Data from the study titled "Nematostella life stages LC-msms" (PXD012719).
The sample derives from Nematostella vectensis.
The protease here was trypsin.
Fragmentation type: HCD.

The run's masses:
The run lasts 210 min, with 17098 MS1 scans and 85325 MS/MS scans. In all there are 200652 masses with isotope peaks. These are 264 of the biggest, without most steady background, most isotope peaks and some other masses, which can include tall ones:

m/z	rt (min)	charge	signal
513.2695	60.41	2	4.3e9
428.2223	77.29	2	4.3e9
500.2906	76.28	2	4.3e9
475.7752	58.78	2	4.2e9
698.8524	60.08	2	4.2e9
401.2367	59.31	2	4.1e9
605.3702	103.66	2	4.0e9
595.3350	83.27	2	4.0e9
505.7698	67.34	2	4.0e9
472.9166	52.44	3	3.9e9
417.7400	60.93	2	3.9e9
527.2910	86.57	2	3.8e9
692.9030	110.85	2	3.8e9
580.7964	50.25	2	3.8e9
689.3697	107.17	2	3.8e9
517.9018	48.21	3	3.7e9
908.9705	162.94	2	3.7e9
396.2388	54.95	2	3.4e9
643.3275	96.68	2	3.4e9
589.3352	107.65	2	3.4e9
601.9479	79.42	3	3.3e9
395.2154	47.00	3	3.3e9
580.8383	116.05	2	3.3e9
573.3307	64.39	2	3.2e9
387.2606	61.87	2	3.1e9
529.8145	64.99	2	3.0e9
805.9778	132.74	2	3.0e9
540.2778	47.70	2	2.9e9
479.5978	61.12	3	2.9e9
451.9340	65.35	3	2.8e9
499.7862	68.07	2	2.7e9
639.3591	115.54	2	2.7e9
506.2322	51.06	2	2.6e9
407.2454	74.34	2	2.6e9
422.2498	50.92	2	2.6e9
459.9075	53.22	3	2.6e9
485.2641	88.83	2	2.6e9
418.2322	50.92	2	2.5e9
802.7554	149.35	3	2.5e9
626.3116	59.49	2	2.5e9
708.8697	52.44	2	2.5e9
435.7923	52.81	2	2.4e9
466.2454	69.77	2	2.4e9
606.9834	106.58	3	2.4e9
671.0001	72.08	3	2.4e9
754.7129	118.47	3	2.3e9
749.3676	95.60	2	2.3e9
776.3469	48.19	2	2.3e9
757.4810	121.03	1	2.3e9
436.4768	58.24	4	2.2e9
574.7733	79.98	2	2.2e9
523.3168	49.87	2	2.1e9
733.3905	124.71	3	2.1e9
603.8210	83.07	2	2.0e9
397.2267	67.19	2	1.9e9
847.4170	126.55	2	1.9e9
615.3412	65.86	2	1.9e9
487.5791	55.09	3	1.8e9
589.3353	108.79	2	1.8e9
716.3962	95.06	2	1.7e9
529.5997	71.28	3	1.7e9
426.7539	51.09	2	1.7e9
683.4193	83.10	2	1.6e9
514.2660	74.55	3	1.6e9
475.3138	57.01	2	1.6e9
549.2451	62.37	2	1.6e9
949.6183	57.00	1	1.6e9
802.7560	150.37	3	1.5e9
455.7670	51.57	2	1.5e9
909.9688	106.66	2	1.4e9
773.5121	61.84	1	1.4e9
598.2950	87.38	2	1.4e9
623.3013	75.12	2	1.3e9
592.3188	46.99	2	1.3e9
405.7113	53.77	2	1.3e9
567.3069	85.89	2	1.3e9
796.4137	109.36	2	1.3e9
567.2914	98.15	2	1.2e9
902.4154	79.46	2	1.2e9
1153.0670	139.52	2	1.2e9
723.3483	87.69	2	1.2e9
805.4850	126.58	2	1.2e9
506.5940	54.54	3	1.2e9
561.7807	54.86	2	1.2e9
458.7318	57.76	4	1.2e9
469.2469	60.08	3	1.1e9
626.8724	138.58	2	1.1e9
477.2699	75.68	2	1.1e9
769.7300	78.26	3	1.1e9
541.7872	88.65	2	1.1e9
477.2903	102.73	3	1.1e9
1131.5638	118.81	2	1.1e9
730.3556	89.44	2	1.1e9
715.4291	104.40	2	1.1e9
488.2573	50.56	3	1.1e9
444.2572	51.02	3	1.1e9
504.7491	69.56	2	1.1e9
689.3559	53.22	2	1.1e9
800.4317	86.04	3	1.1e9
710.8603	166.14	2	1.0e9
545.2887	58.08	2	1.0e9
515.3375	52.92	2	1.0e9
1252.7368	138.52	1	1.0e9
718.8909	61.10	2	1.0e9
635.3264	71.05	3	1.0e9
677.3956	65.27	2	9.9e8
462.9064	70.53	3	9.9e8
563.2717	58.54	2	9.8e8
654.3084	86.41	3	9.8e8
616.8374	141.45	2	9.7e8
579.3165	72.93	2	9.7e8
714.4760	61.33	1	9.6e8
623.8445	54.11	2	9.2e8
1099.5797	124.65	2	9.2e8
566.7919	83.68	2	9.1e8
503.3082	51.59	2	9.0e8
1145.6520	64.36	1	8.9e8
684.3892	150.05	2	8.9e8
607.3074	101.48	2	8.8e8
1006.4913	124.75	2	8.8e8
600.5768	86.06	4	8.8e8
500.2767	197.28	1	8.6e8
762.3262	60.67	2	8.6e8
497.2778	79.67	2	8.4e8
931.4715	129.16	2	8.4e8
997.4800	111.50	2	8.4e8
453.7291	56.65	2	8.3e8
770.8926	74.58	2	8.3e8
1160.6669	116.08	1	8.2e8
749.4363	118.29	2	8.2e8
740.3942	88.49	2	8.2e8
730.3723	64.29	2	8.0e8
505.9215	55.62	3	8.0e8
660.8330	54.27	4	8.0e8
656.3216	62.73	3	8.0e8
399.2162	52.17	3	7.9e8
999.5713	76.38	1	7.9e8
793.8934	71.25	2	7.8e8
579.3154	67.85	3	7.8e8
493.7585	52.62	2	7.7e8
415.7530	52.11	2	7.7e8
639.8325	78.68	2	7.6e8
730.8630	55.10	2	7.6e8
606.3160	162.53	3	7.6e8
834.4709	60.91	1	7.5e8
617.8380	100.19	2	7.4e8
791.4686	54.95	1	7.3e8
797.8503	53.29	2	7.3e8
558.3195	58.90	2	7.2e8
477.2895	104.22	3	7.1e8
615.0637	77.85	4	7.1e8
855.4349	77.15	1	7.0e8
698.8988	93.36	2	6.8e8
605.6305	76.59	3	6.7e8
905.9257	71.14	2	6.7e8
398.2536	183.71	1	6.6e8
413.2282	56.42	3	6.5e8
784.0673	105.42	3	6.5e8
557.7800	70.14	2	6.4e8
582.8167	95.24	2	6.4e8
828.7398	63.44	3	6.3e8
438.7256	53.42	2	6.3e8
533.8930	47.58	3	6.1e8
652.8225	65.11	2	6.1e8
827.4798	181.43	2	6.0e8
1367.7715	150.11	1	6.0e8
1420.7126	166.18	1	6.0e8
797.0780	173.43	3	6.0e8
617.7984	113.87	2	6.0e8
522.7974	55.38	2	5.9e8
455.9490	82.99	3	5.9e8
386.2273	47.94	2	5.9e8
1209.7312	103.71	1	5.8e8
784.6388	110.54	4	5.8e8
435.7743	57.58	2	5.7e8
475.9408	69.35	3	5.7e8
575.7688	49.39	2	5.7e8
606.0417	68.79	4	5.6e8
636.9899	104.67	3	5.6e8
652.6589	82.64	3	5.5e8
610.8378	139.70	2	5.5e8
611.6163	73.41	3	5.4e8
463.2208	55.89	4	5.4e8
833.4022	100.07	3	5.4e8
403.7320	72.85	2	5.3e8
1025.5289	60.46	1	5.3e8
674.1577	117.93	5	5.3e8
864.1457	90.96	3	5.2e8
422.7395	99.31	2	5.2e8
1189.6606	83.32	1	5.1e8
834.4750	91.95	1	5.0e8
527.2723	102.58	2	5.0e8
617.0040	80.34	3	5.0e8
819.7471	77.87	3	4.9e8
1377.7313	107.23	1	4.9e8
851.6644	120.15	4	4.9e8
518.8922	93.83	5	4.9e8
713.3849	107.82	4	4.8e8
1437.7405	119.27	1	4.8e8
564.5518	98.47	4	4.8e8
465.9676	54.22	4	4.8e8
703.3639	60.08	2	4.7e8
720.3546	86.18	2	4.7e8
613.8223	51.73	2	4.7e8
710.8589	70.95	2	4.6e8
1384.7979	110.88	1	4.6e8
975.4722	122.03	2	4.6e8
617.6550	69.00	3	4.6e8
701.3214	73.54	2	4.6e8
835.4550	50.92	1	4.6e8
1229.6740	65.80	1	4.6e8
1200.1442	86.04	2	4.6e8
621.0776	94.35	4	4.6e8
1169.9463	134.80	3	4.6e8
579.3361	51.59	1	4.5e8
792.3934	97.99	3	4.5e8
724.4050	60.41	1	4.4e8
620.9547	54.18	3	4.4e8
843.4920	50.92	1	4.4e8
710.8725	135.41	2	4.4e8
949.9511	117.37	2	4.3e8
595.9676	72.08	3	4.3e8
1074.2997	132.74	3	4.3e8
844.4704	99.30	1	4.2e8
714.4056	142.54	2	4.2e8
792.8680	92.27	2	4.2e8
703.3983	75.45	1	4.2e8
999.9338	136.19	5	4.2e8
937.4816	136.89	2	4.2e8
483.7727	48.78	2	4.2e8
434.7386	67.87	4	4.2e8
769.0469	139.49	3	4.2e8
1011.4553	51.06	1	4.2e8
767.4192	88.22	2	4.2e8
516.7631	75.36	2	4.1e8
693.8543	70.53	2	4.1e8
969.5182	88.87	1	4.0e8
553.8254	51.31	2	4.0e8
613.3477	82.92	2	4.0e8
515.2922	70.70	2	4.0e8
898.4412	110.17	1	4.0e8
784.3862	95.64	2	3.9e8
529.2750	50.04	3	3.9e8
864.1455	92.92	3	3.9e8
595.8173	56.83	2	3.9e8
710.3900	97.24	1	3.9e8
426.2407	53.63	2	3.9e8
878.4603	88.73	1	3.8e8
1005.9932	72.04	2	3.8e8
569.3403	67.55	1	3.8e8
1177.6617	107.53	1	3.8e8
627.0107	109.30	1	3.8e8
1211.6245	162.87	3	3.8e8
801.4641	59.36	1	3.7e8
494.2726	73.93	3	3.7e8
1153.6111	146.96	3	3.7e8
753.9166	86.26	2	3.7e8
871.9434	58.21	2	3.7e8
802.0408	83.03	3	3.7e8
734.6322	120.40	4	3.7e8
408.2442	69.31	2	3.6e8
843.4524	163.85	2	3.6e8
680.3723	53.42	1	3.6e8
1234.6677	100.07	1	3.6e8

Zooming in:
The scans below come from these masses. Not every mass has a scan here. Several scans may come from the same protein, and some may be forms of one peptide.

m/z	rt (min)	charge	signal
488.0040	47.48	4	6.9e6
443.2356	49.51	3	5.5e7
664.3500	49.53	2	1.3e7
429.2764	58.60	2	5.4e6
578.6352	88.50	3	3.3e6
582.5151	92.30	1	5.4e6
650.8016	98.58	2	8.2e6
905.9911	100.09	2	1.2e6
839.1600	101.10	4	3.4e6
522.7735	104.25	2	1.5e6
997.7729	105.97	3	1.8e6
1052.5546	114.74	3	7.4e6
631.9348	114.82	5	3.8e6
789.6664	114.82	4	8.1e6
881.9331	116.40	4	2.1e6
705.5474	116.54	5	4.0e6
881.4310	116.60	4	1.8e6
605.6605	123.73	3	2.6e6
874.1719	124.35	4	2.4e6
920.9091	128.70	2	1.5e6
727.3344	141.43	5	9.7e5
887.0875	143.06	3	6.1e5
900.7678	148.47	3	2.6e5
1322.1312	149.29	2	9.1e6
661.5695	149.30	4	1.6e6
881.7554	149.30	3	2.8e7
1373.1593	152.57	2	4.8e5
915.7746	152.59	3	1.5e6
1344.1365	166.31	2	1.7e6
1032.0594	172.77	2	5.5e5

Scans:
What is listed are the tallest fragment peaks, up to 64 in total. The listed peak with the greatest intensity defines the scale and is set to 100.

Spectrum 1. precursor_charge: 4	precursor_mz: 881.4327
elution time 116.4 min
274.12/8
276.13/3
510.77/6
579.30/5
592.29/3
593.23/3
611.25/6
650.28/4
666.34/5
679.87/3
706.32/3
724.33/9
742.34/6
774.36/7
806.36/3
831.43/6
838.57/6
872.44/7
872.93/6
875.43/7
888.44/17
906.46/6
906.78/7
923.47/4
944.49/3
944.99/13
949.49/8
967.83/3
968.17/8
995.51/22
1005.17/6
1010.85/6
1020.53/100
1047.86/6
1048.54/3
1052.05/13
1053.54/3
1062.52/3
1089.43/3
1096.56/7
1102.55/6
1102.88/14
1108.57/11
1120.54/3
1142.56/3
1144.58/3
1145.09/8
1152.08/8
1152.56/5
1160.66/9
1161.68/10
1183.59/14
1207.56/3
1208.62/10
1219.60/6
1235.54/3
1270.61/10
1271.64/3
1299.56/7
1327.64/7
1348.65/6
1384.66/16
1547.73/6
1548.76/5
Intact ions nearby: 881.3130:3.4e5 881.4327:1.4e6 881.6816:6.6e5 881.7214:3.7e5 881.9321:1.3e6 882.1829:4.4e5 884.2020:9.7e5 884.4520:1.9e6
Peak annotations: 774.36 y(7)-NH3, 806.36 b(7), 831.43 y(14)²⁺, 888.44 y(15)²⁺, 906.46 y(24)³⁺, 944.99 y(16)²⁺, 967.83 y(26)³⁺, 968.17 y(26)³⁺ M+1, 995.51 y(17)²⁺, 1010.85 y(27)³⁺, 1052.05 y(18)²⁺, 1053.54 y(28)³⁺, 1102.55 y(29)³⁺, 1102.88 y(29)³⁺ M+1, 1144.58 y(20)²⁺, 1145.09 y(20)²⁺ M+1, 1152.56 b(21)²⁺, 1219.60 y(10), 1235.54 b(11), 1348.65 y(11)
Sequence: GC(cam)FQEALKEGDGQLTLNSLIEHYKELEGSEK (90%)
From: JmjC domain-containing protein (NEMVEDRAFT_v1g244906, A7SFI3)

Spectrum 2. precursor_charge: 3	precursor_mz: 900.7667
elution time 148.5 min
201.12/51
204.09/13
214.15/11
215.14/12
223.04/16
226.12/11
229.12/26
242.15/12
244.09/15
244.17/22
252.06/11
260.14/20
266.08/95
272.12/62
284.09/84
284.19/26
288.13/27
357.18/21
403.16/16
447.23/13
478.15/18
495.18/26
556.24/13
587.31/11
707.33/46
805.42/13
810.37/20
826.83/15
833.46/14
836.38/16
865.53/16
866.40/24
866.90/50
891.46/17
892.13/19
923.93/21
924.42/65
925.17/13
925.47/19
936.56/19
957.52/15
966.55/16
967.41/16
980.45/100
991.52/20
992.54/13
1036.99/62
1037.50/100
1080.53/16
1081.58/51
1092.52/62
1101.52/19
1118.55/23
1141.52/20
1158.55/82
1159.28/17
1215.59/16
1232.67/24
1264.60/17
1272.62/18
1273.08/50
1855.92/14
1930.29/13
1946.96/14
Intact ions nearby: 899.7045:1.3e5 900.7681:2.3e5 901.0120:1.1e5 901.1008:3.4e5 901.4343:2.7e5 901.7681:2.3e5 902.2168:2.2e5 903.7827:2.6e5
Peak annotations: 272.12 b(3), 357.18 LDQ internal, 478.15 y(3)-NH3, 495.18 y(3), 707.33 y(5), 836.38 y(6), 866.40 y(13)²⁺, 866.90 y(13)²⁺ M+1, 923.93 y(14)²⁺, 967.41 y(7), 980.45 y(15)²⁺, 1036.99 y(16)²⁺, 1037.50 y(16)²⁺ M+1, 1092.52 y(17)-NH3²⁺, 1158.55 y(18)²⁺, 1272.62 y(20)²⁺
Sequence: GVDLDQLLDLSH(cam)EQLMELVC(cam)C(cam)R (55%); else GVDLDQLLDLSHE(cam)QLMELVC(cam)C(cam)R (15%)
From: 40S ribosomal protein S15 (NEMVEDRAFT_v1g181408, A7RS93), if the peptide is right

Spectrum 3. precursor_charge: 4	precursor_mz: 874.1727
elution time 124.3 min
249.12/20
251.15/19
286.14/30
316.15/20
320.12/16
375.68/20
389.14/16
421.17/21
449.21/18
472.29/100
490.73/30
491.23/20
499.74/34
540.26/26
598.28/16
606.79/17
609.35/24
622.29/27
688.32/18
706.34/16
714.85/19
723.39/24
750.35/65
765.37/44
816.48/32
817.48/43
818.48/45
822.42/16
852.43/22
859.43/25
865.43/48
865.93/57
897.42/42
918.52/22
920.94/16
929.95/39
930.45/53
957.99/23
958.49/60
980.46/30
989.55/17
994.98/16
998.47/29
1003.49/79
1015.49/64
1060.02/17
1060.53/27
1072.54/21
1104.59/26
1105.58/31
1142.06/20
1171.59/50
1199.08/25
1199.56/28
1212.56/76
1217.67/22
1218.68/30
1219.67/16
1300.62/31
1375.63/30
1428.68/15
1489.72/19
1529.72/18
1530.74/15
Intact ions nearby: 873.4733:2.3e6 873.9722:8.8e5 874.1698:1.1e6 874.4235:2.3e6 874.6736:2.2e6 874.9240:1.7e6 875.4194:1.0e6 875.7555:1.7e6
Peak annotations: 249.12 FT internal, 251.15 b(2), 286.14 EGV internal, 316.15 TVD internal, 375.68 b(6)²⁺, 449.21 b(7)²⁺, 472.29 y(4), 490.73 b(8)-H2O²⁺, 491.23 b(8)-NH3²⁺, 499.74 b(8)²⁺, 540.26 b(9)-H2O²⁺, 598.28 b(10)-NH3²⁺, 606.79 b(10)²⁺, 609.35 y(5), 622.29 b(5), 688.32 b(11)²⁺, 706.34 y(12)-NH3²⁺, 714.85 y(12)²⁺, 723.39 y(6), 750.35 b(6), 765.37 y(13)²⁺, 852.43 y(7), 865.43 y(15)²⁺, 865.93 y(15)²⁺ M+1, 897.42 b(7), 920.94 y(16)-H2O²⁺, 929.95 y(16)²⁺, 930.45 y(16)²⁺ M+1, 980.46 b(8)-H2O, 994.98 y(17)-NH3²⁺, 998.47 b(8), 1003.49 y(17)²⁺, 1015.49 y(8), 1060.02 y(18)²⁺, 1060.53 y(18)²⁺ M+1, 1171.59 y(10), 1199.08 y(20)²⁺, 1212.56 b(10), 1300.62 y(11), 1375.63 b(11), 1428.68 y(12), 1529.72 y(13)
Sequence: HIENQQFTVDYLFESLTQEGVYENHPSIR (99%)
From: JmjC domain-containing protein (NEMVEDRAFT_v1g244906, A7SFI3)

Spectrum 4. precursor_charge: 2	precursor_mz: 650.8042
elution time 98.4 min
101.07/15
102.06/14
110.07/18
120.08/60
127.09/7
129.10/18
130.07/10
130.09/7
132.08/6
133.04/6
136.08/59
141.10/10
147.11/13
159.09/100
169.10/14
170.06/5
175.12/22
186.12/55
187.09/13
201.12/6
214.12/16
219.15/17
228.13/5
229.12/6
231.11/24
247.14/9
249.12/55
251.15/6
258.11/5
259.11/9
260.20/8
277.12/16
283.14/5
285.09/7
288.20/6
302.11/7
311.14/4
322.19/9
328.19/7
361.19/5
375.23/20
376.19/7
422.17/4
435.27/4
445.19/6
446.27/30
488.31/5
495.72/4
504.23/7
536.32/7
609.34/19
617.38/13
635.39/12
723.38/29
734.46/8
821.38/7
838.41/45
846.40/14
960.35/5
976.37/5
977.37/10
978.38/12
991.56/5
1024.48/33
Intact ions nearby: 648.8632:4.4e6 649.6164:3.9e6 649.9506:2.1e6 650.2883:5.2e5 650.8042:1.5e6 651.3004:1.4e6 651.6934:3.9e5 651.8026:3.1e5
Peak annotations: 102.06 a(1), 120.08 Imm-F, 136.08 Imm-Y, 159.09 Imm-W, 175.12 y(1), 201.12 SI internal, 249.12 a(2), 259.11 b(2)-H2O, 277.12 b(2), 288.20 y(2), 302.11 WD internal, 375.23 y(3), 445.19 b(3)-H2O, 446.27 y(4), 504.23 y(8)-NH3²⁺, 609.34 y(5), 723.38 y(6), 821.38 y(7)-NH3, 838.41 y(7), 1024.48 y(8)
Sequence: EFWDNYASIR (99%)
From: JmjC domain-containing protein (NEMVEDRAFT_v1g244906, A7SFI3)

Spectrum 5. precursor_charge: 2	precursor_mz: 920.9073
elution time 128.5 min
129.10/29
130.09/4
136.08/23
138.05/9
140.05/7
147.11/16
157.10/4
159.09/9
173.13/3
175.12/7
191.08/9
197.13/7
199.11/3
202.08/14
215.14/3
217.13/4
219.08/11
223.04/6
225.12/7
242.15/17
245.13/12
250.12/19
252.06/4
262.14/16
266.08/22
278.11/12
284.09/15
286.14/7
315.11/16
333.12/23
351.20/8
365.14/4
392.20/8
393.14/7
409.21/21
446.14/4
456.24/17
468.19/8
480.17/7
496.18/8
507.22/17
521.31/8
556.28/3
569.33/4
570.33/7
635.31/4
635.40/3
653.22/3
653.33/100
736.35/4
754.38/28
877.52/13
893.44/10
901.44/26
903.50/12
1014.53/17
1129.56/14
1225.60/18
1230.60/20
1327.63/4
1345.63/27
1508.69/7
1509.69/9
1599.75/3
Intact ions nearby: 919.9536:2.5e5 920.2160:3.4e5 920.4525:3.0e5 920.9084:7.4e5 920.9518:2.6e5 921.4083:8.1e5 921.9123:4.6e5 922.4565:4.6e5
Peak annotations: 129.10 y(1)-H2O, 130.09 y(1)-NH3, 136.08 Imm-Y, 147.11 y(1), 191.08 a(2), 199.11 TP internal, 202.08 SN internal, 217.13 PF-CO internal, 219.08 b(2), 245.13 PF internal, 250.12 NY-CO internal, 262.14 y(2), 278.11 NY internal, 315.11 b(3)-H2O, 333.12 b(3), 365.14 SNY internal, 392.20 PFF internal, 393.14 NYD internal, 409.21 y(3), 468.19 a(4), 480.17 SNYD internal, 496.18 b(4), 507.22 PFFD internal, 556.28 y(4), 653.33 y(5), 754.38 y(6), 901.44 y(7), 1014.53 y(8), 1129.56 y(9), 1230.60 y(10), 1327.63 y(11)-H2O, 1345.63 y(11), 1508.69 y(12), 1509.69 y(12) M+1
Sequence: MSNYDTDLFTPFFDK (99%)
From: Alanine--tRNA ligase (NEMVEDRAFT_v1g189992, A7SHU9)

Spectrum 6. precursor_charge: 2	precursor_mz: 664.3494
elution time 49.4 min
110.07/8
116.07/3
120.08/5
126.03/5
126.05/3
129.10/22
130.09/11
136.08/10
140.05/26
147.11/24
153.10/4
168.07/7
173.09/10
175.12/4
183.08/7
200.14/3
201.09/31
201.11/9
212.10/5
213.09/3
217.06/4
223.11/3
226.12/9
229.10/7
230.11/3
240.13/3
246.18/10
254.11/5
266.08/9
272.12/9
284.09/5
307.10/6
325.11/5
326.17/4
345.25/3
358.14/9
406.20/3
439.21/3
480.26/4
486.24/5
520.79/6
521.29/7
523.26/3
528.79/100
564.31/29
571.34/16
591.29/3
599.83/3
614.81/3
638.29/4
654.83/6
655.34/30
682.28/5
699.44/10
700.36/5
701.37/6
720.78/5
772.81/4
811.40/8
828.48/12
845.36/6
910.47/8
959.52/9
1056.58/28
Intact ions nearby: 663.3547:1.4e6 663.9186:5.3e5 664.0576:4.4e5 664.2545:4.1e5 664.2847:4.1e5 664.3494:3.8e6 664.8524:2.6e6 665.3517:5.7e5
Peak annotations: 129.10 y(1)-H2O, 130.09 y(1)-NH3, 147.11 y(1), 173.09 a(2), 183.08 b(2)-H2O, 201.09 b(2), 201.11 PM-CO internal, 229.10 PM internal, 240.13 AAP internal, 246.18 y(2), 254.11 b(3)-H2O, 272.12 b(3), 326.17 PEV internal, 345.25 y(3), 358.14 PME internal, 480.26 y(8)²⁺, 486.24 PMEK internal, 528.79 y(9)²⁺, 564.31 y(10)²⁺, 571.34 y(5), 599.83 y(11)²⁺, 655.34 p-H2O²⁺, 699.44 y(6), 828.48 y(7), 959.52 y(8), 1056.58 y(9)
Sequence: EAAPMEKPEVVK (99%)
From: 40S ribosomal protein S15 (NEMVEDRAFT_v1g181408, A7RS93)

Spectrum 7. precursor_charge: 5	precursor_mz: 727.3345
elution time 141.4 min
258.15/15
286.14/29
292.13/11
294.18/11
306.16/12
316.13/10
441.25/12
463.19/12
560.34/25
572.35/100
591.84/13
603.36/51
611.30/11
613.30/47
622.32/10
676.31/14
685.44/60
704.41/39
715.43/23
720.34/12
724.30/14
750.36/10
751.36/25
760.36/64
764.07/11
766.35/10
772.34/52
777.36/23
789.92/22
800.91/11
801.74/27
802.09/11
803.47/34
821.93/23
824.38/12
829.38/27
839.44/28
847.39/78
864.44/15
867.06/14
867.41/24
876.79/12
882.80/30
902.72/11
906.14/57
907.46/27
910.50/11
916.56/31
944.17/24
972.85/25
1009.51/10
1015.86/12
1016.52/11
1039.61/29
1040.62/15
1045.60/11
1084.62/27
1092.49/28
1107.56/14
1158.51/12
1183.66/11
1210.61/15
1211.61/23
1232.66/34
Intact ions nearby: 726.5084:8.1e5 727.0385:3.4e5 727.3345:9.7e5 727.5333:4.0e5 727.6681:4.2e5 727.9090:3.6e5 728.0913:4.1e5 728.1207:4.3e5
Peak annotations: 292.13 SFG internal, 294.18 y(2), 441.25 y(3), 463.19 b(4)-NH3, 613.30 y(5), 724.30 b(6), 760.36 y(6), 772.34 b(19)³⁺, 829.38 y(7)-H2O, 847.39 y(7), 867.06 b(22)³⁺, 1092.49 b(18)²⁺
Sequence: HNDLEDVGKDVYHHTFFEMLGNWSFGDFFK as its M+1 isotope (85%)
From: Alanine--tRNA ligase (NEMVEDRAFT_v1g189992, A7SHU9)

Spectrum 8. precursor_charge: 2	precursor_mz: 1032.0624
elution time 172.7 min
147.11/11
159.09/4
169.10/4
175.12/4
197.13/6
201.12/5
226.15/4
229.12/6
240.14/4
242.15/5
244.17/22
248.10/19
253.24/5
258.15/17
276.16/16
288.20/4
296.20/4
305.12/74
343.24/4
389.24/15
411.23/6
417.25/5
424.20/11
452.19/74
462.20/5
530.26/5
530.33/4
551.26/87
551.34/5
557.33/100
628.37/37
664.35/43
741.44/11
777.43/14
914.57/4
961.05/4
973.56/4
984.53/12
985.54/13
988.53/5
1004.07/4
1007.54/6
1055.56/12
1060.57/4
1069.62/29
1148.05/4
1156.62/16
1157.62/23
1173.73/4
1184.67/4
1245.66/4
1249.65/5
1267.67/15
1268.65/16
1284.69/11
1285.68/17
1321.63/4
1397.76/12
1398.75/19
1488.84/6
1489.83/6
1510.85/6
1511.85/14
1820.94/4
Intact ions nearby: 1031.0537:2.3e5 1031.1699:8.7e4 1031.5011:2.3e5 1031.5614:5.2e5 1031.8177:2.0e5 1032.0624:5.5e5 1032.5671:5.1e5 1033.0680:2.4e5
Peak annotations: 147.11 y(1), 159.09 Imm-W, 226.15 y(2)-H2O, 242.15 b(3), 244.17 y(2), 343.24 y(3), 1173.73 y(10), 1488.84 y(12)
Sequence: GAIDFAWEFLTEVLKVPK (90%)
From: Alanine--tRNA ligase (NEMVEDRAFT_v1g189992, A7SHU9)

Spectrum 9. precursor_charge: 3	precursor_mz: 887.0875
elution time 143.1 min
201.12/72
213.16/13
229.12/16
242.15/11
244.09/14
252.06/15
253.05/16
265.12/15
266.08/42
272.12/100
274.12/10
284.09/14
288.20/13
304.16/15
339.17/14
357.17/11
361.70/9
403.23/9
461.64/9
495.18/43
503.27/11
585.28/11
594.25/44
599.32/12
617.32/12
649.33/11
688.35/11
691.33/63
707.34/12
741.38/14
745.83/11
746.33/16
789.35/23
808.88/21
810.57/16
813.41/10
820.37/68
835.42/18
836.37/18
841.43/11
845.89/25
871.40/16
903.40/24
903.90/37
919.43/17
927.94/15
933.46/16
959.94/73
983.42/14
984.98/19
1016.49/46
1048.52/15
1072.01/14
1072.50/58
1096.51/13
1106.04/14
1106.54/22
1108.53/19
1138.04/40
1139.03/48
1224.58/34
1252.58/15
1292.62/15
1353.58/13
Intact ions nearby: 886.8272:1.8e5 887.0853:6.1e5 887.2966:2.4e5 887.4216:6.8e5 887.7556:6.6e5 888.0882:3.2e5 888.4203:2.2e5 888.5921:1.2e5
Peak annotations: 272.12 b(3), 357.17 LDQ internal, 495.18 y(3), 594.25 y(4), 707.34 y(5), 741.38 b(7), 745.83 y(11)²⁺, 746.33 y(11)²⁺ M+1, 789.35 y(12)²⁺, 836.37 y(6), 845.89 y(13)²⁺, 871.40 y(14)-CH4SO²⁺, 903.40 y(14)²⁺, 903.90 y(14)²⁺ M+1, 927.94 y(15)-CH4SO²⁺, 959.94 y(15)²⁺, 983.42 y(7), 1016.49 y(16)²⁺, 1072.01 y(17)-NH3²⁺, 1096.51 y(8), 1138.04 y(18)²⁺, 1292.62 y(21)-H2O²⁺, 1353.58 y(10)
Sequence: GVDLDQLLDLSHEQLM(ox)ELVC(cam)C(cam)R (99%)
From: 40S ribosomal protein S15 (NEMVEDRAFT_v1g181408, A7RS93)

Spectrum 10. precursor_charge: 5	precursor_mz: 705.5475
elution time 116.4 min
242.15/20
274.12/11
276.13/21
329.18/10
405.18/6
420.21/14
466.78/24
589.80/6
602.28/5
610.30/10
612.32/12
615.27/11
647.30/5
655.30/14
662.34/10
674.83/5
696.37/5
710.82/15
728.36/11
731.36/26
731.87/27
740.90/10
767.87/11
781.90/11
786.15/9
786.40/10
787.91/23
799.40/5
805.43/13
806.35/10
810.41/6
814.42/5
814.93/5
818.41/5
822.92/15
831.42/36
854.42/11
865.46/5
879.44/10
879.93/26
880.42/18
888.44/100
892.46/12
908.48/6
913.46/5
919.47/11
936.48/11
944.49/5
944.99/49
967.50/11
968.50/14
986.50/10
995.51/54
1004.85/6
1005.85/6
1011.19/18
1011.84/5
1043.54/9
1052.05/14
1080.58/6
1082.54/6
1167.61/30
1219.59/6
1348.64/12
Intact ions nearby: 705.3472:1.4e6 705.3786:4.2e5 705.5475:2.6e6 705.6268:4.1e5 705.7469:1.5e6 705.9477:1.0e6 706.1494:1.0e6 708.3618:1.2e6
Peak annotations: 242.15 QL internal, 276.13 FQ internal, 329.18 TLN internal, 405.18 FQE internal, 420.21 y(4), 610.30 y(10)²⁺, 662.34 y(6), 674.83 y(11)²⁺, 710.82 b(13)²⁺, 731.36 y(12)²⁺, 731.87 y(12)²⁺ M+1, 787.91 y(13)²⁺, 806.35 b(7), 822.92 y(14)-NH3²⁺, 831.42 y(14)²⁺, 879.44 y(15)-H2O²⁺, 879.93 y(15)-NH3²⁺, 888.44 y(15)²⁺, 919.47 y(8), 936.48 y(16)-NH3²⁺, 944.99 y(16)²⁺, 986.50 y(17)-H2O²⁺, 995.51 y(17)²⁺, 1043.54 y(18)-NH3²⁺, 1052.05 y(18)²⁺, 1082.54 y(9), 1219.59 y(10), 1348.64 y(11)
Sequence: GC(cam)FQEALKEGDGQLTLNSLIEHYKELEGSEK as its M+1 isotope (90%)
From: JmjC domain-containing protein (NEMVEDRAFT_v1g244906, A7SFI3)

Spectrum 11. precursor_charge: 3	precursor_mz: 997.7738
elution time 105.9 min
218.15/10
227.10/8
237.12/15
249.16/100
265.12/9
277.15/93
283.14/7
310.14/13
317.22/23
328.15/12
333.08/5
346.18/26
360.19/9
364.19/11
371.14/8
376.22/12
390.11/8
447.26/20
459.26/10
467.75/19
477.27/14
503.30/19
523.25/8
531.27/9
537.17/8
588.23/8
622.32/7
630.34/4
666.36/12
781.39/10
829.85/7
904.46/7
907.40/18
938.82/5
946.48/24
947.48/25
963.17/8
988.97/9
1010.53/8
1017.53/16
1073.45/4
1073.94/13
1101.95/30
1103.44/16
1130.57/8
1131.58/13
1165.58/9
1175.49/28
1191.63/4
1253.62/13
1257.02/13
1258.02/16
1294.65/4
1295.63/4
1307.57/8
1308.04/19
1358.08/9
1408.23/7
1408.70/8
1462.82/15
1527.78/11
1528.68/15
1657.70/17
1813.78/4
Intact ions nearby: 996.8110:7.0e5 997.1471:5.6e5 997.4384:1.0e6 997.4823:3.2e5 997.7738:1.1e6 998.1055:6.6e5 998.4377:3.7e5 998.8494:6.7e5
Peak annotations: 237.12 TY-CO internal, 249.16 a(2), 265.12 TY internal, 277.15 b(2), 317.22 y(3), 333.08 GC(cam)D internal, 346.18 YVT-H2O internal, 364.19 YVT internal, 376.22 b(3), 390.11 C(cam)DN internal, 459.26 b(4)-H2O, 477.27 b(4), 503.30 y(4), 622.32 b(5)-H2O, 666.36 y(5), 781.39 y(6), 907.40 y(15)²⁺, 1010.53 y(8), 1073.45 y(18)²⁺, 1073.94 y(18)²⁺ M+1, 1101.95 y(19)²⁺, 1175.49 y(20)²⁺, 1253.62 y(10), 1257.02 y(21)²⁺, 1528.68 y(12), 1657.70 y(13)
Sequence: LYVTYFGGC(cam)DGVEC(cam)DNETKDYWIGK as its M+2 isotope (99%)
From: Alanine--tRNA ligase (NEMVEDRAFT_v1g189992, A7SHU9)

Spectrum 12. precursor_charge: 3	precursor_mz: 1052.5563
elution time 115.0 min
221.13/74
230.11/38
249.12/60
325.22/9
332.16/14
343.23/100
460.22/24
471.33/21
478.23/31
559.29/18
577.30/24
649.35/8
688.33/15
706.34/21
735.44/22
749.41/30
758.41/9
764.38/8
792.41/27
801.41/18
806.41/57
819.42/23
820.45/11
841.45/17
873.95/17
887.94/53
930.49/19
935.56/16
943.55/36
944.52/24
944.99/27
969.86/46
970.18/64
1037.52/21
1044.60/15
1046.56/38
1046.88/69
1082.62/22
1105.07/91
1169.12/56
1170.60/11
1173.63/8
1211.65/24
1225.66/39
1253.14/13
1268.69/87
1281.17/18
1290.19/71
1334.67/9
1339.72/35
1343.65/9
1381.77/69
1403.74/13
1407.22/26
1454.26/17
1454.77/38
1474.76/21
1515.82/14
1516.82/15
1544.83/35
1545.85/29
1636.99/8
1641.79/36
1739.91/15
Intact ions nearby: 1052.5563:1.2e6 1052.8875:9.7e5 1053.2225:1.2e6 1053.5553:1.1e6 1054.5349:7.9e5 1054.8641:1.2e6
Peak annotations: 221.13 a(2), 230.11 TQ internal, 249.12 b(2), 325.22 y(3)-H2O, 332.16 b(3)-H2O, 343.23 y(3), 460.22 b(4)-H2O, 471.33 y(4), 478.23 b(4), 559.29 b(5)-H2O, 577.30 b(5), 688.33 b(6)-H2O, 706.34 b(6), 735.44 y(6), 801.41 b(7)-H2O, 806.41 b(14)²⁺, 819.42 b(7), 841.45 y(14)²⁺, 887.94 b(15)²⁺, 930.49 b(8)-NH3, 935.56 y(8), 1037.52 b(18)²⁺, 1046.56 p-H2O³⁺, 1046.88 p-NH3³⁺, 1082.62 y(9), 1105.07 y(19)²⁺, 1169.12 y(20)²⁺, 1173.63 b(10), 1211.65 y(10), 1225.66 y(21)²⁺, 1253.14 b(22)-NH3²⁺, 1268.69 y(11), 1281.17 y(22)-H2O²⁺, 1290.19 y(22)²⁺, 1334.67 b(23)-NH3²⁺, 1339.72 y(23)²⁺, 1381.77 y(12), 1403.74 y(24)²⁺, 1407.22 b(24)²⁺, 1454.26 y(25)²⁺, 1454.77 y(25)²⁺ M+1, 1474.76 b(13), 1544.83 y(13)
Sequence: TFTQVEIKPEMIGHYLGEFSITYKPVK (99%)
From: 40S ribosomal protein S15 (NEMVEDRAFT_v1g181408, A7RS93)

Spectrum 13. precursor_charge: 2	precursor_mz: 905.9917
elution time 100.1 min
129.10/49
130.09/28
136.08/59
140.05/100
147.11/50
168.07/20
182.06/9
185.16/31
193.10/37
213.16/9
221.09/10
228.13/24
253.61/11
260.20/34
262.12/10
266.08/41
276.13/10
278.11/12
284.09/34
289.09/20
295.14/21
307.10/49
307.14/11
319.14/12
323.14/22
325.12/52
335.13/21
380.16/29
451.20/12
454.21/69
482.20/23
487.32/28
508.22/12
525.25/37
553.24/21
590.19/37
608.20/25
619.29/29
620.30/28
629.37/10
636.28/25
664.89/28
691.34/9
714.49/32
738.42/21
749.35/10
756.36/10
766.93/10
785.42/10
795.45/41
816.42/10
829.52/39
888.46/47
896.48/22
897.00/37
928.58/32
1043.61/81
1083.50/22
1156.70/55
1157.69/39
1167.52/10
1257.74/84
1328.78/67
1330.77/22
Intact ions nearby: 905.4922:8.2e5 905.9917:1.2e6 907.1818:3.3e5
Peak annotations: 129.10 y(1)-H2O, 130.09 y(1)-NH3, 136.08 Imm-Y, 147.11 y(1), 193.10 a(2), 221.09 b(2), 228.13 NL internal, 260.20 y(2), 262.12 GGF internal, 276.13 GFA internal, 278.11 b(3), 307.14 a(4), 335.13 b(4), 454.21 a(5), 482.20 b(5), 487.32 y(4), 553.24 b(6), 629.37 y(11)²⁺, 636.28 b(7)-H2O, 664.89 y(12)²⁺, 714.49 y(6), 738.42 y(13)²⁺, 749.35 b(8)-H2O, 766.93 y(14)²⁺, 795.45 y(15)²⁺, 829.52 y(7), 896.48 p-H2O²⁺, 928.58 y(8), 1043.61 y(9), 1156.70 y(10), 1257.74 y(11), 1328.78 y(12)
Sequence: GYGGFATLDVDKVNLIK as its M+1 isotope (99%)
From: JmjC domain-containing protein (NEMVEDRAFT_v1g244906, A7SFI3)

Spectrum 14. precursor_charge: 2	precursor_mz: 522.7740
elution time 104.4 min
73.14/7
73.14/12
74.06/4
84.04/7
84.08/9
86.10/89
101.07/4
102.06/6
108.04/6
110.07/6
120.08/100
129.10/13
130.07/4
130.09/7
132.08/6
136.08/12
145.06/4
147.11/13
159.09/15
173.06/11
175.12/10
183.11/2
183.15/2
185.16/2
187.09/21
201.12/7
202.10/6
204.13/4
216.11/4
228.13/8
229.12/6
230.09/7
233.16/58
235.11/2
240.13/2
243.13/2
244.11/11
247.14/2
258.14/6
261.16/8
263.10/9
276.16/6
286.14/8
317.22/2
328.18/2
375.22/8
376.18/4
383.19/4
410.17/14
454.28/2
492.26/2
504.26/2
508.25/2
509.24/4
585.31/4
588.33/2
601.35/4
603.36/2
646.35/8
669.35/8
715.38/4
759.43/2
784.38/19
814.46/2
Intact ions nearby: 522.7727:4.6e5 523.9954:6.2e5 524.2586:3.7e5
Peak annotations: 84.04 Imm-E-H2O, 84.08 Imm-K-NH3, 86.10 Imm-L/I, 102.06 Imm-E, 120.08 Imm-F, 129.10 y(1)-H2O, 130.09 y(1)-NH3, 147.11 y(1), 201.12 ID-CO internal, 229.12 ID internal, 233.16 a(2), 235.11 DF-CO internal, 247.14 FV internal, 258.14 y(2)-H2O, 261.16 b(2), 263.10 DF internal, 276.16 y(2), 375.22 y(3), 376.18 b(3), 410.17 DFF internal, 509.24 DFFV internal, 669.35 y(5), 784.38 y(6)
Sequence: FIDFFVEK (99%)
From: Alanine--tRNA ligase (NEMVEDRAFT_v1g189992, A7SHU9)

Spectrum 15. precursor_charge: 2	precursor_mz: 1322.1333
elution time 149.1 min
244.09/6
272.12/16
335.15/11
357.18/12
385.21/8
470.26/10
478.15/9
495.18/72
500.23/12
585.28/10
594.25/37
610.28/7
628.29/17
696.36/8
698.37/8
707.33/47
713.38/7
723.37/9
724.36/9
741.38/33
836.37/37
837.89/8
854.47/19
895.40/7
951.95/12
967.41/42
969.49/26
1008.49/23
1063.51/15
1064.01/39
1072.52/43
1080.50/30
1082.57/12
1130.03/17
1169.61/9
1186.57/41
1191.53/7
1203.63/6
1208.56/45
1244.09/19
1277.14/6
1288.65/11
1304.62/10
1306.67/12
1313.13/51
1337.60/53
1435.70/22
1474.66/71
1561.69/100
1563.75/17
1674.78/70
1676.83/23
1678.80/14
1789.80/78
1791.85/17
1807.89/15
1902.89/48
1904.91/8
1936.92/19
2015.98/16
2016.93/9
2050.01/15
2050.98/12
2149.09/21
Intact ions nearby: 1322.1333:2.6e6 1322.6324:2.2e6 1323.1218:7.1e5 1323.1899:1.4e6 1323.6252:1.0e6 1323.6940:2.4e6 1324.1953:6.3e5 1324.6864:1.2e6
Against scan 9, the neutral mass is about 15.99 Da lighter. Shared peaks include scan 9's b(3), b(7), y(3), y(4) and y(5). Moved by the same mass, divided by the ion's charge: that scan's y(7) to 967.41, y(8) to 1080.50, y(10) to 1337.60, y(13)²⁺ to 837.89, y(14)²⁺ to 895.40.
Peak annotations: 244.09 DQ internal, 272.12 b(3), 335.15 y(2), 357.18 LDQ internal, 385.21 b(4), 470.26 LDQL internal, 478.15 y(3)-NH3, 495.18 y(3), 500.23 b(5), 594.25 y(4), 610.28 b(6)-H2O, 628.29 b(6), 707.33 y(5), 713.38 a(7), 723.37 b(7)-H2O, 724.36 b(7)-NH3, 741.38 b(7), 837.89 y(13)²⁺, 854.47 b(8), 895.40 y(14)²⁺, 951.95 y(15)²⁺, 967.41 y(7), 969.49 b(9), 1008.49 y(16)²⁺, 1063.51 y(17)-H2O²⁺, 1064.01 y(17)-NH3²⁺, 1072.52 y(17)²⁺, 1080.50 y(8), 1082.57 b(10), 1130.03 y(18)²⁺, 1169.61 b(11), 1186.57 y(19)²⁺, 1191.53 y(9)-NH3, 1208.56 y(9), 1244.09 y(20)²⁺, 1288.65 b(12)-H2O, 1306.67 b(12), 1313.13 p-H2O²⁺, 1337.60 y(10), 1435.70 b(13), 1474.66 y(11), 1561.69 y(12), 1674.78 y(13), 1789.80 y(14), 1807.89 b(16), 1902.89 y(15), 1936.92 b(17), 2015.98 y(16), 2050.01 b(18), 2149.09 b(19)
Sequence: GVDLDQLLDLSHEQLMELVC(cam)C(cam)R (99%)
From: 40S ribosomal protein S15 (NEMVEDRAFT_v1g181408, A7RS93)

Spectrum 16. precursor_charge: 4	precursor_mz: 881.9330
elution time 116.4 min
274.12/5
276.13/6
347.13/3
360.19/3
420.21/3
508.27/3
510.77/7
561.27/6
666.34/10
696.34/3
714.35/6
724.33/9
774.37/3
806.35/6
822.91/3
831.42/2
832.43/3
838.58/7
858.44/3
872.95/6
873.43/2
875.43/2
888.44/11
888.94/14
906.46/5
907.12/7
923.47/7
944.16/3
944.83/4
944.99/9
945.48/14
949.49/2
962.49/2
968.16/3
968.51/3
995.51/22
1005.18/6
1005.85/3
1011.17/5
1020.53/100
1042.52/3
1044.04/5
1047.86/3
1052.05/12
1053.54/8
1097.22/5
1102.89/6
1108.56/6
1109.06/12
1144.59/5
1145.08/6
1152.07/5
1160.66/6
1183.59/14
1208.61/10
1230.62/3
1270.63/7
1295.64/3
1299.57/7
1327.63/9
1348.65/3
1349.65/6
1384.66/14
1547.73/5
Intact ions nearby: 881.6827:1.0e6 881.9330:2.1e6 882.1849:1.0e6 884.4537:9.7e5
Peak annotations: 420.21 y(4), 806.35 b(7), 822.91 y(14)-NH3²⁺, 831.42 y(14)²⁺, 888.44 y(15)²⁺, 888.94 y(15)²⁺ M+1, 906.46 y(24)³⁺, 944.16 y(25)³⁺, 944.99 y(16)²⁺, 945.48 y(16)²⁺ M+1, 995.51 y(17)²⁺, 1052.05 y(18)²⁺, 1053.54 y(28)³⁺, 1144.59 y(20)²⁺, 1230.62 y(22)²⁺, 1348.65 y(11), 1349.65 y(11) M+1
Sequence: GC(cam)FQEALKEGDGQLTLNSLIEHYKELEGSEK as its M+2 isotope (90%)
From: JmjC domain-containing protein (NEMVEDRAFT_v1g244906, A7SFI3)

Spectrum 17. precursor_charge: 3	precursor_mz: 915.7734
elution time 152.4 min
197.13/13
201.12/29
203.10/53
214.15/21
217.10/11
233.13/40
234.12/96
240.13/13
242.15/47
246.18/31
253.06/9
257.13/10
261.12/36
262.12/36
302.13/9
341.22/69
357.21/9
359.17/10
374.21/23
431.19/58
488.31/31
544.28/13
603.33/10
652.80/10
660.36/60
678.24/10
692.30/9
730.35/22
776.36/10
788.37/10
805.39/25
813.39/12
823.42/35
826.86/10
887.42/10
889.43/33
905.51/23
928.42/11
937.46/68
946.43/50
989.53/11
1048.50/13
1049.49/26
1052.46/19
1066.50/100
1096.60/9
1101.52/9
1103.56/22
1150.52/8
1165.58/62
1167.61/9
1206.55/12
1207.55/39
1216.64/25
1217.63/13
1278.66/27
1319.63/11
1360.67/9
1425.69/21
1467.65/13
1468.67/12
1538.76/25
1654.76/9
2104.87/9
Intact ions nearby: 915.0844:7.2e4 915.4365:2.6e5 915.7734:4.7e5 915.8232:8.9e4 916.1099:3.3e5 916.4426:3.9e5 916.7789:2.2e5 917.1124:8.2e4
Peak annotations: 233.13 PY-CO internal, 234.12 a(2), 246.18 y(2), 261.12 PY internal, 262.12 b(2), 357.21 y(3)-H2O, 359.17 b(3), 374.21 PYL internal, 431.19 PAFD internal, 488.31 y(4), 544.28 PAFDL internal, 603.33 y(5), 660.36 y(6), 692.30 b(6), 788.37 b(7)-NH3, 805.39 b(7), 823.42 y(7), 937.46 y(8), 1048.50 y(9)-H2O, 1049.49 y(9)-NH3, 1066.50 y(9), 1165.58 y(10), 1207.55 b(10), 1278.66 y(11), 1467.65 b(12), 1538.76 y(13)
Sequence: NFPAFDLWTDPYLVENYGDLEVK (99%)
From: JmjC domain-containing protein (NEMVEDRAFT_v1g244906, A7SFI3)

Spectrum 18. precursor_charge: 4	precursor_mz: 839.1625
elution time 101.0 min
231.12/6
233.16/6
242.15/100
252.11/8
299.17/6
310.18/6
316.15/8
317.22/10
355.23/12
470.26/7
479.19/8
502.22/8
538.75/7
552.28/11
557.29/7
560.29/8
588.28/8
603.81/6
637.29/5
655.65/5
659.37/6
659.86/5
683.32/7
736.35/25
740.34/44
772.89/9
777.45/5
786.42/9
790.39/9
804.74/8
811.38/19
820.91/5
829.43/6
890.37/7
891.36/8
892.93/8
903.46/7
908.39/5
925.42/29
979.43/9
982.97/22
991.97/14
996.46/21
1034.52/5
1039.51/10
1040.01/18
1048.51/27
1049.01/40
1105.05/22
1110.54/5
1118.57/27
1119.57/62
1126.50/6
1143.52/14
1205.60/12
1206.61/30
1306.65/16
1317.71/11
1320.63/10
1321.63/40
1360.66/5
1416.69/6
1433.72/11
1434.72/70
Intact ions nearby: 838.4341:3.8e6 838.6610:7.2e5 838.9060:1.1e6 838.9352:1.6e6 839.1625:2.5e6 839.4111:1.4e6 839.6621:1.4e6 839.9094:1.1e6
Peak annotations: 252.11 b(2), 310.18 y(2), 479.19 PHED internal, 538.75 b(10)-H2O²⁺, 552.28 y(4), 588.28 b(11)-H2O²⁺, 637.29 b(5), 683.32 y(5), 736.35 b(6), 740.34 y(6), 811.38 y(7), 892.93 b(16)²⁺, 908.39 y(8)-NH3, 925.42 y(8), 979.43 y(9)-NH3, 982.97 b(18)-H2O²⁺, 991.97 b(18)²⁺, 996.46 y(9), 1039.51 b(19)-H2O²⁺, 1040.01 b(19)-NH3²⁺, 1048.51 b(19)²⁺, 1049.01 b(19)²⁺ M+1, 1105.05 b(20)²⁺, 1126.50 y(10)-NH3, 1143.52 y(10), 1205.60 b(22)-NH3²⁺, 1306.65 b(12)
Sequence: HNHTFVPSSSVIPHEDPTLLFANAGMNQYK as its M+2 isotope (99%)
From: Alanine--tRNA ligase (NEMVEDRAFT_v1g189992, A7SHU9)

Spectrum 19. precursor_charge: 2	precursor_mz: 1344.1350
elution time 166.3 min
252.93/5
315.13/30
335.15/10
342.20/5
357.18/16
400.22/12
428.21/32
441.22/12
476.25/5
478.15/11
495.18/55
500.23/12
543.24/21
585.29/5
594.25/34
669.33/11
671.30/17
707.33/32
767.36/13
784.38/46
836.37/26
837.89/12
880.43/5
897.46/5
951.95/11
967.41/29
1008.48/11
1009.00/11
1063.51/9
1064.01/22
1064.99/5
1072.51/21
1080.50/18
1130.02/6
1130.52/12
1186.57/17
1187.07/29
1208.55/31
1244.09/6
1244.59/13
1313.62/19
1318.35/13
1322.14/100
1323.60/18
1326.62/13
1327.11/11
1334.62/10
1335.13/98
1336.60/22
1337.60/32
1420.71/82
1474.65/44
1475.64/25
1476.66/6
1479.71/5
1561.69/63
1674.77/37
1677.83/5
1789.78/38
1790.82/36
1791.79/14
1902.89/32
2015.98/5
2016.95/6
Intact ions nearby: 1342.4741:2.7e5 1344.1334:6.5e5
Peak annotations: nothing assigned
Sequence: none found

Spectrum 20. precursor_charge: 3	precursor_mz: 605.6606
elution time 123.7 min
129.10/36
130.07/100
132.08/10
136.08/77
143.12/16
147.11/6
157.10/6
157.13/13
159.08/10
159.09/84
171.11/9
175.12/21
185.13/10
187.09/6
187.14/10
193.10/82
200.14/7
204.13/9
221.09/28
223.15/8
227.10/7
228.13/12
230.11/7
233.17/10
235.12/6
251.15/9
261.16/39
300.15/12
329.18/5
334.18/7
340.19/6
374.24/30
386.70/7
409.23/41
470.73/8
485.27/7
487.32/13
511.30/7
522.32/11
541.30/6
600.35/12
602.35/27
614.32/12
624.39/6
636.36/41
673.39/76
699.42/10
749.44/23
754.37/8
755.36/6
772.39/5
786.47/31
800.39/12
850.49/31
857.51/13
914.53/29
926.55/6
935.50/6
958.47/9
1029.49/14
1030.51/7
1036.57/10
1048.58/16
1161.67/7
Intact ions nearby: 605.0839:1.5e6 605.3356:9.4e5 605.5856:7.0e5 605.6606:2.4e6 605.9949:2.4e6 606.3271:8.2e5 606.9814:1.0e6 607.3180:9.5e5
Peak annotations: 129.10 y(1)-H2O, 143.12 a(2), 147.11 y(1), 159.09 Imm-W, 171.11 b(2), 204.13 y(2), 228.13 LGG internal, 230.11 TGA internal, 261.16 y(3), 300.15 IAD internal, 374.24 y(4), 470.73 b(9)-H2O²⁺, 485.27 b(5), 487.32 y(5), 602.35 y(6), 614.32 b(6), 673.39 y(7), 786.47 y(8), 800.39 b(7), 857.51 y(9), 914.53 y(10), 958.47 b(9)
Sequence: GLKADEWTGAIADILGGK (99%)
From: Alanine--tRNA ligase (NEMVEDRAFT_v1g189992, A7SHU9)

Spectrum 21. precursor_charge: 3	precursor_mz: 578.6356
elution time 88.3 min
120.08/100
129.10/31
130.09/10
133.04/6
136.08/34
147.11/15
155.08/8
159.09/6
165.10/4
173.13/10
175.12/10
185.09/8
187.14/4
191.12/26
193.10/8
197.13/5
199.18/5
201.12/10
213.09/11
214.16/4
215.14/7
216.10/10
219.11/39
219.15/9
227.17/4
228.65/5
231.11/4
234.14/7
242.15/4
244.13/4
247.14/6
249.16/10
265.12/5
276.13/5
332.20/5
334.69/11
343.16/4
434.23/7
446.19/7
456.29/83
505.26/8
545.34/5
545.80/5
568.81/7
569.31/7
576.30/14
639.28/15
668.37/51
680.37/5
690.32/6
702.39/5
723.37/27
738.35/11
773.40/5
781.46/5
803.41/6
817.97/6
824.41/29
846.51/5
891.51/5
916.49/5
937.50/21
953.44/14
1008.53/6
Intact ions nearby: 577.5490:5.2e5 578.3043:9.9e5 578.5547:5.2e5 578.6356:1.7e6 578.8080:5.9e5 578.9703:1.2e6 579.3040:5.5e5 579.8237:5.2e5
Peak annotations: 136.08 Imm-Y, 175.12 y(1), 228.65 y(4)²⁺, 244.13 b(2), 334.69 y(6)²⁺, 456.29 y(4), 639.28 b(5), 668.37 y(6), 738.35 b(6), 781.46 y(7), 803.41 y(14)²⁺, 891.51 y(8)-H2O, 953.44 b(8)
Sequence: KDTYMVSQLPDPLAR (99%)
From: JmjC domain-containing protein (NEMVEDRAFT_v1g244906, A7SFI3)

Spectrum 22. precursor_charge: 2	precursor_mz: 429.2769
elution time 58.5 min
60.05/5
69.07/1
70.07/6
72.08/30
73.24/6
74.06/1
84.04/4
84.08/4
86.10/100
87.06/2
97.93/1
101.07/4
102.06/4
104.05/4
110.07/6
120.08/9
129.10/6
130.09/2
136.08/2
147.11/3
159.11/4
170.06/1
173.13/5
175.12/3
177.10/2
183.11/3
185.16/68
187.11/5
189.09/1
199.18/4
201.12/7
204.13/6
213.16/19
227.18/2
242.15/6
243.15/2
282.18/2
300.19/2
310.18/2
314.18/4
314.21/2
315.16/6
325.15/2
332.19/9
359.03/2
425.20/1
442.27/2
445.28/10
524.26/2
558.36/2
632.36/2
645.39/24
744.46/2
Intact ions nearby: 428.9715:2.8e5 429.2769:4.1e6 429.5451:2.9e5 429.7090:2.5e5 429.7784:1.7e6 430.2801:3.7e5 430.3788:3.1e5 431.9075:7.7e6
Peak annotations: 60.05 Imm-S, 72.08 Imm-V, 84.04 Imm-Q-NH3, 84.08 Imm-K-NH3, 86.10 Imm-L/I, 101.07 Imm-Q, 129.10 y(1)-H2O, 130.09 y(1)-NH3, 147.11 y(1), 173.13 SI-CO internal, 183.11 SI-H2O internal, 185.16 a(2), 187.11 y(2)-NH3, 199.18 II-CO internal, 201.12 SI internal, 204.13 y(2), 213.16 b(2), 227.18 II internal, 242.15 IQ internal, 282.18 b(3)-H2O, 300.19 b(3), 314.21 SII internal, 315.16 y(3)-NH3, 332.19 y(3), 442.27 SIIQ internal, 445.28 y(4), 558.36 y(5), 645.39 y(6), 744.46 y(7)
Sequence: LVSIIQGK (99%)
From: Alanine--tRNA ligase (NEMVEDRAFT_v1g189992, A7SHU9)

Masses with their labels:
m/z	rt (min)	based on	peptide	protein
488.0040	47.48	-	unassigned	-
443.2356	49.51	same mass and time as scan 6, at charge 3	EAAPMEKPEVVK	40S ribosomal protein S15 (A7RS93)
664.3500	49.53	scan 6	EAAPMEKPEVVK	40S ribosomal protein S15 (A7RS93)
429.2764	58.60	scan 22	LVSIIQGK	Alanine--tRNA ligase (A7SHU9)
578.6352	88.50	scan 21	KDTYMVSQLPDPLAR	JmjC domain-containing protein (A7SFI3)
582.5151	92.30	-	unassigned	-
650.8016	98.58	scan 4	EFWDNYASIR	JmjC domain-containing protein (A7SFI3)
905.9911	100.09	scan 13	GYGGFATLDVDKVNLIK as its M+1 isotope	JmjC domain-containing protein (A7SFI3)
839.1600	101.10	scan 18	HNHTFVPSSSVIPHEDPTLLFANAGMNQYK as its M+2 isotope	Alanine--tRNA ligase (A7SHU9)
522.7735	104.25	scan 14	FIDFFVEK	Alanine--tRNA ligase (A7SHU9)
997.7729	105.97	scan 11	LYVTYFGGC(cam)DGVEC(cam)DNETKDYWIGK as its M+2 isotope	Alanine--tRNA ligase (A7SHU9)
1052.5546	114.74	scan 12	TFTQVEIKPEMIGHYLGEFSITYKPVK	40S ribosomal protein S15 (A7RS93)
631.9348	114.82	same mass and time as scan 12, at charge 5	TFTQVEIKPEMIGHYLGEFSITYKPVK	40S ribosomal protein S15 (A7RS93)
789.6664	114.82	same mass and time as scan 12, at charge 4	TFTQVEIKPEMIGHYLGEFSITYKPVK	40S ribosomal protein S15 (A7RS93)
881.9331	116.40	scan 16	GC(cam)FQEALKEGDGQLTLNSLIEHYKELEGSEK as its M+2 isotope	JmjC domain-containing protein (A7SFI3)
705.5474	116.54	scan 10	GC(cam)FQEALKEGDGQLTLNSLIEHYKELEGSEK as its M+1 isotope	JmjC domain-containing protein (A7SFI3)
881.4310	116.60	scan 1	GC(cam)FQEALKEGDGQLTLNSLIEHYKELEGSEK	JmjC domain-containing protein (A7SFI3)
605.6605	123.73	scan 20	GLKADEWTGAIADILGGK	Alanine--tRNA ligase (A7SHU9)
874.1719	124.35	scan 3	HIENQQFTVDYLFESLTQEGVYENHPSIR	JmjC domain-containing protein (A7SFI3)
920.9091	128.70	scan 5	MSNYDTDLFTPFFDK	Alanine--tRNA ligase (A7SHU9)
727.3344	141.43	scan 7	HNDLEDVGKDVYHHTFFEMLGNWSFGDFFK as its M+1 isotope	Alanine--tRNA ligase (A7SHU9)
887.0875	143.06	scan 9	GVDLDQLLDLSHEQLM(ox)ELVC(cam)C(cam)R	40S ribosomal protein S15 (A7RS93)
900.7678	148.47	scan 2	GVDLDQLLDLSH(cam)EQLMELVC(cam)C(cam)R (uncertain)	40S ribosomal protein S15 (A7RS93), if the peptide is right
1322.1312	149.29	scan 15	GVDLDQLLDLSHEQLMELVC(cam)C(cam)R	40S ribosomal protein S15 (A7RS93)
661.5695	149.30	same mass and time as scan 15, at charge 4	GVDLDQLLDLSHEQLMELVC(cam)C(cam)R	40S ribosomal protein S15 (A7RS93)
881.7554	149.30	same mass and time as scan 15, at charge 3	GVDLDQLLDLSHEQLMELVC(cam)C(cam)R	40S ribosomal protein S15 (A7RS93)
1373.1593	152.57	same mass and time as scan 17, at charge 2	NFPAFDLWTDPYLVENYGDLEVK	JmjC domain-containing protein (A7SFI3)
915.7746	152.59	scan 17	NFPAFDLWTDPYLVENYGDLEVK	JmjC domain-containing protein (A7SFI3)
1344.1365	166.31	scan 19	unassigned	-
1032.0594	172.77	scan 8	GAIDFAWEFLTEVLKVPK	Alanine--tRNA ligase (A7SHU9)

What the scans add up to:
- Scans 1, 3, 4, 10, 13, 16, 17 and 21: 6 peptides of JmjC domain-containing protein (NEMVEDRAFT_v1g244906, A7SFI3). These scans cover residues 53-62, 73-95, 127-141, 211-227, 327-355 and 416-446 of its 526 residues.
- Scans 5, 7, 8, 11, 14, 18, 20 and 22: 8 peptides of Alanine--tRNA ligase (NEMVEDRAFT_v1g189992, A7SHU9). These scans cover residues 14-51, 83-112, 114-131, 134-158, 246-268 and 909-926 of its 961 residues.
- Scans 6, 9, 12 and 15: 3 peptides of 40S ribosomal protein S15 (NEMVEDRAFT_v1g181408, A7RS93). These scans cover residues 23-44, 70-81 and 105-131 of its 149 residues. Scan 2 may belong here too.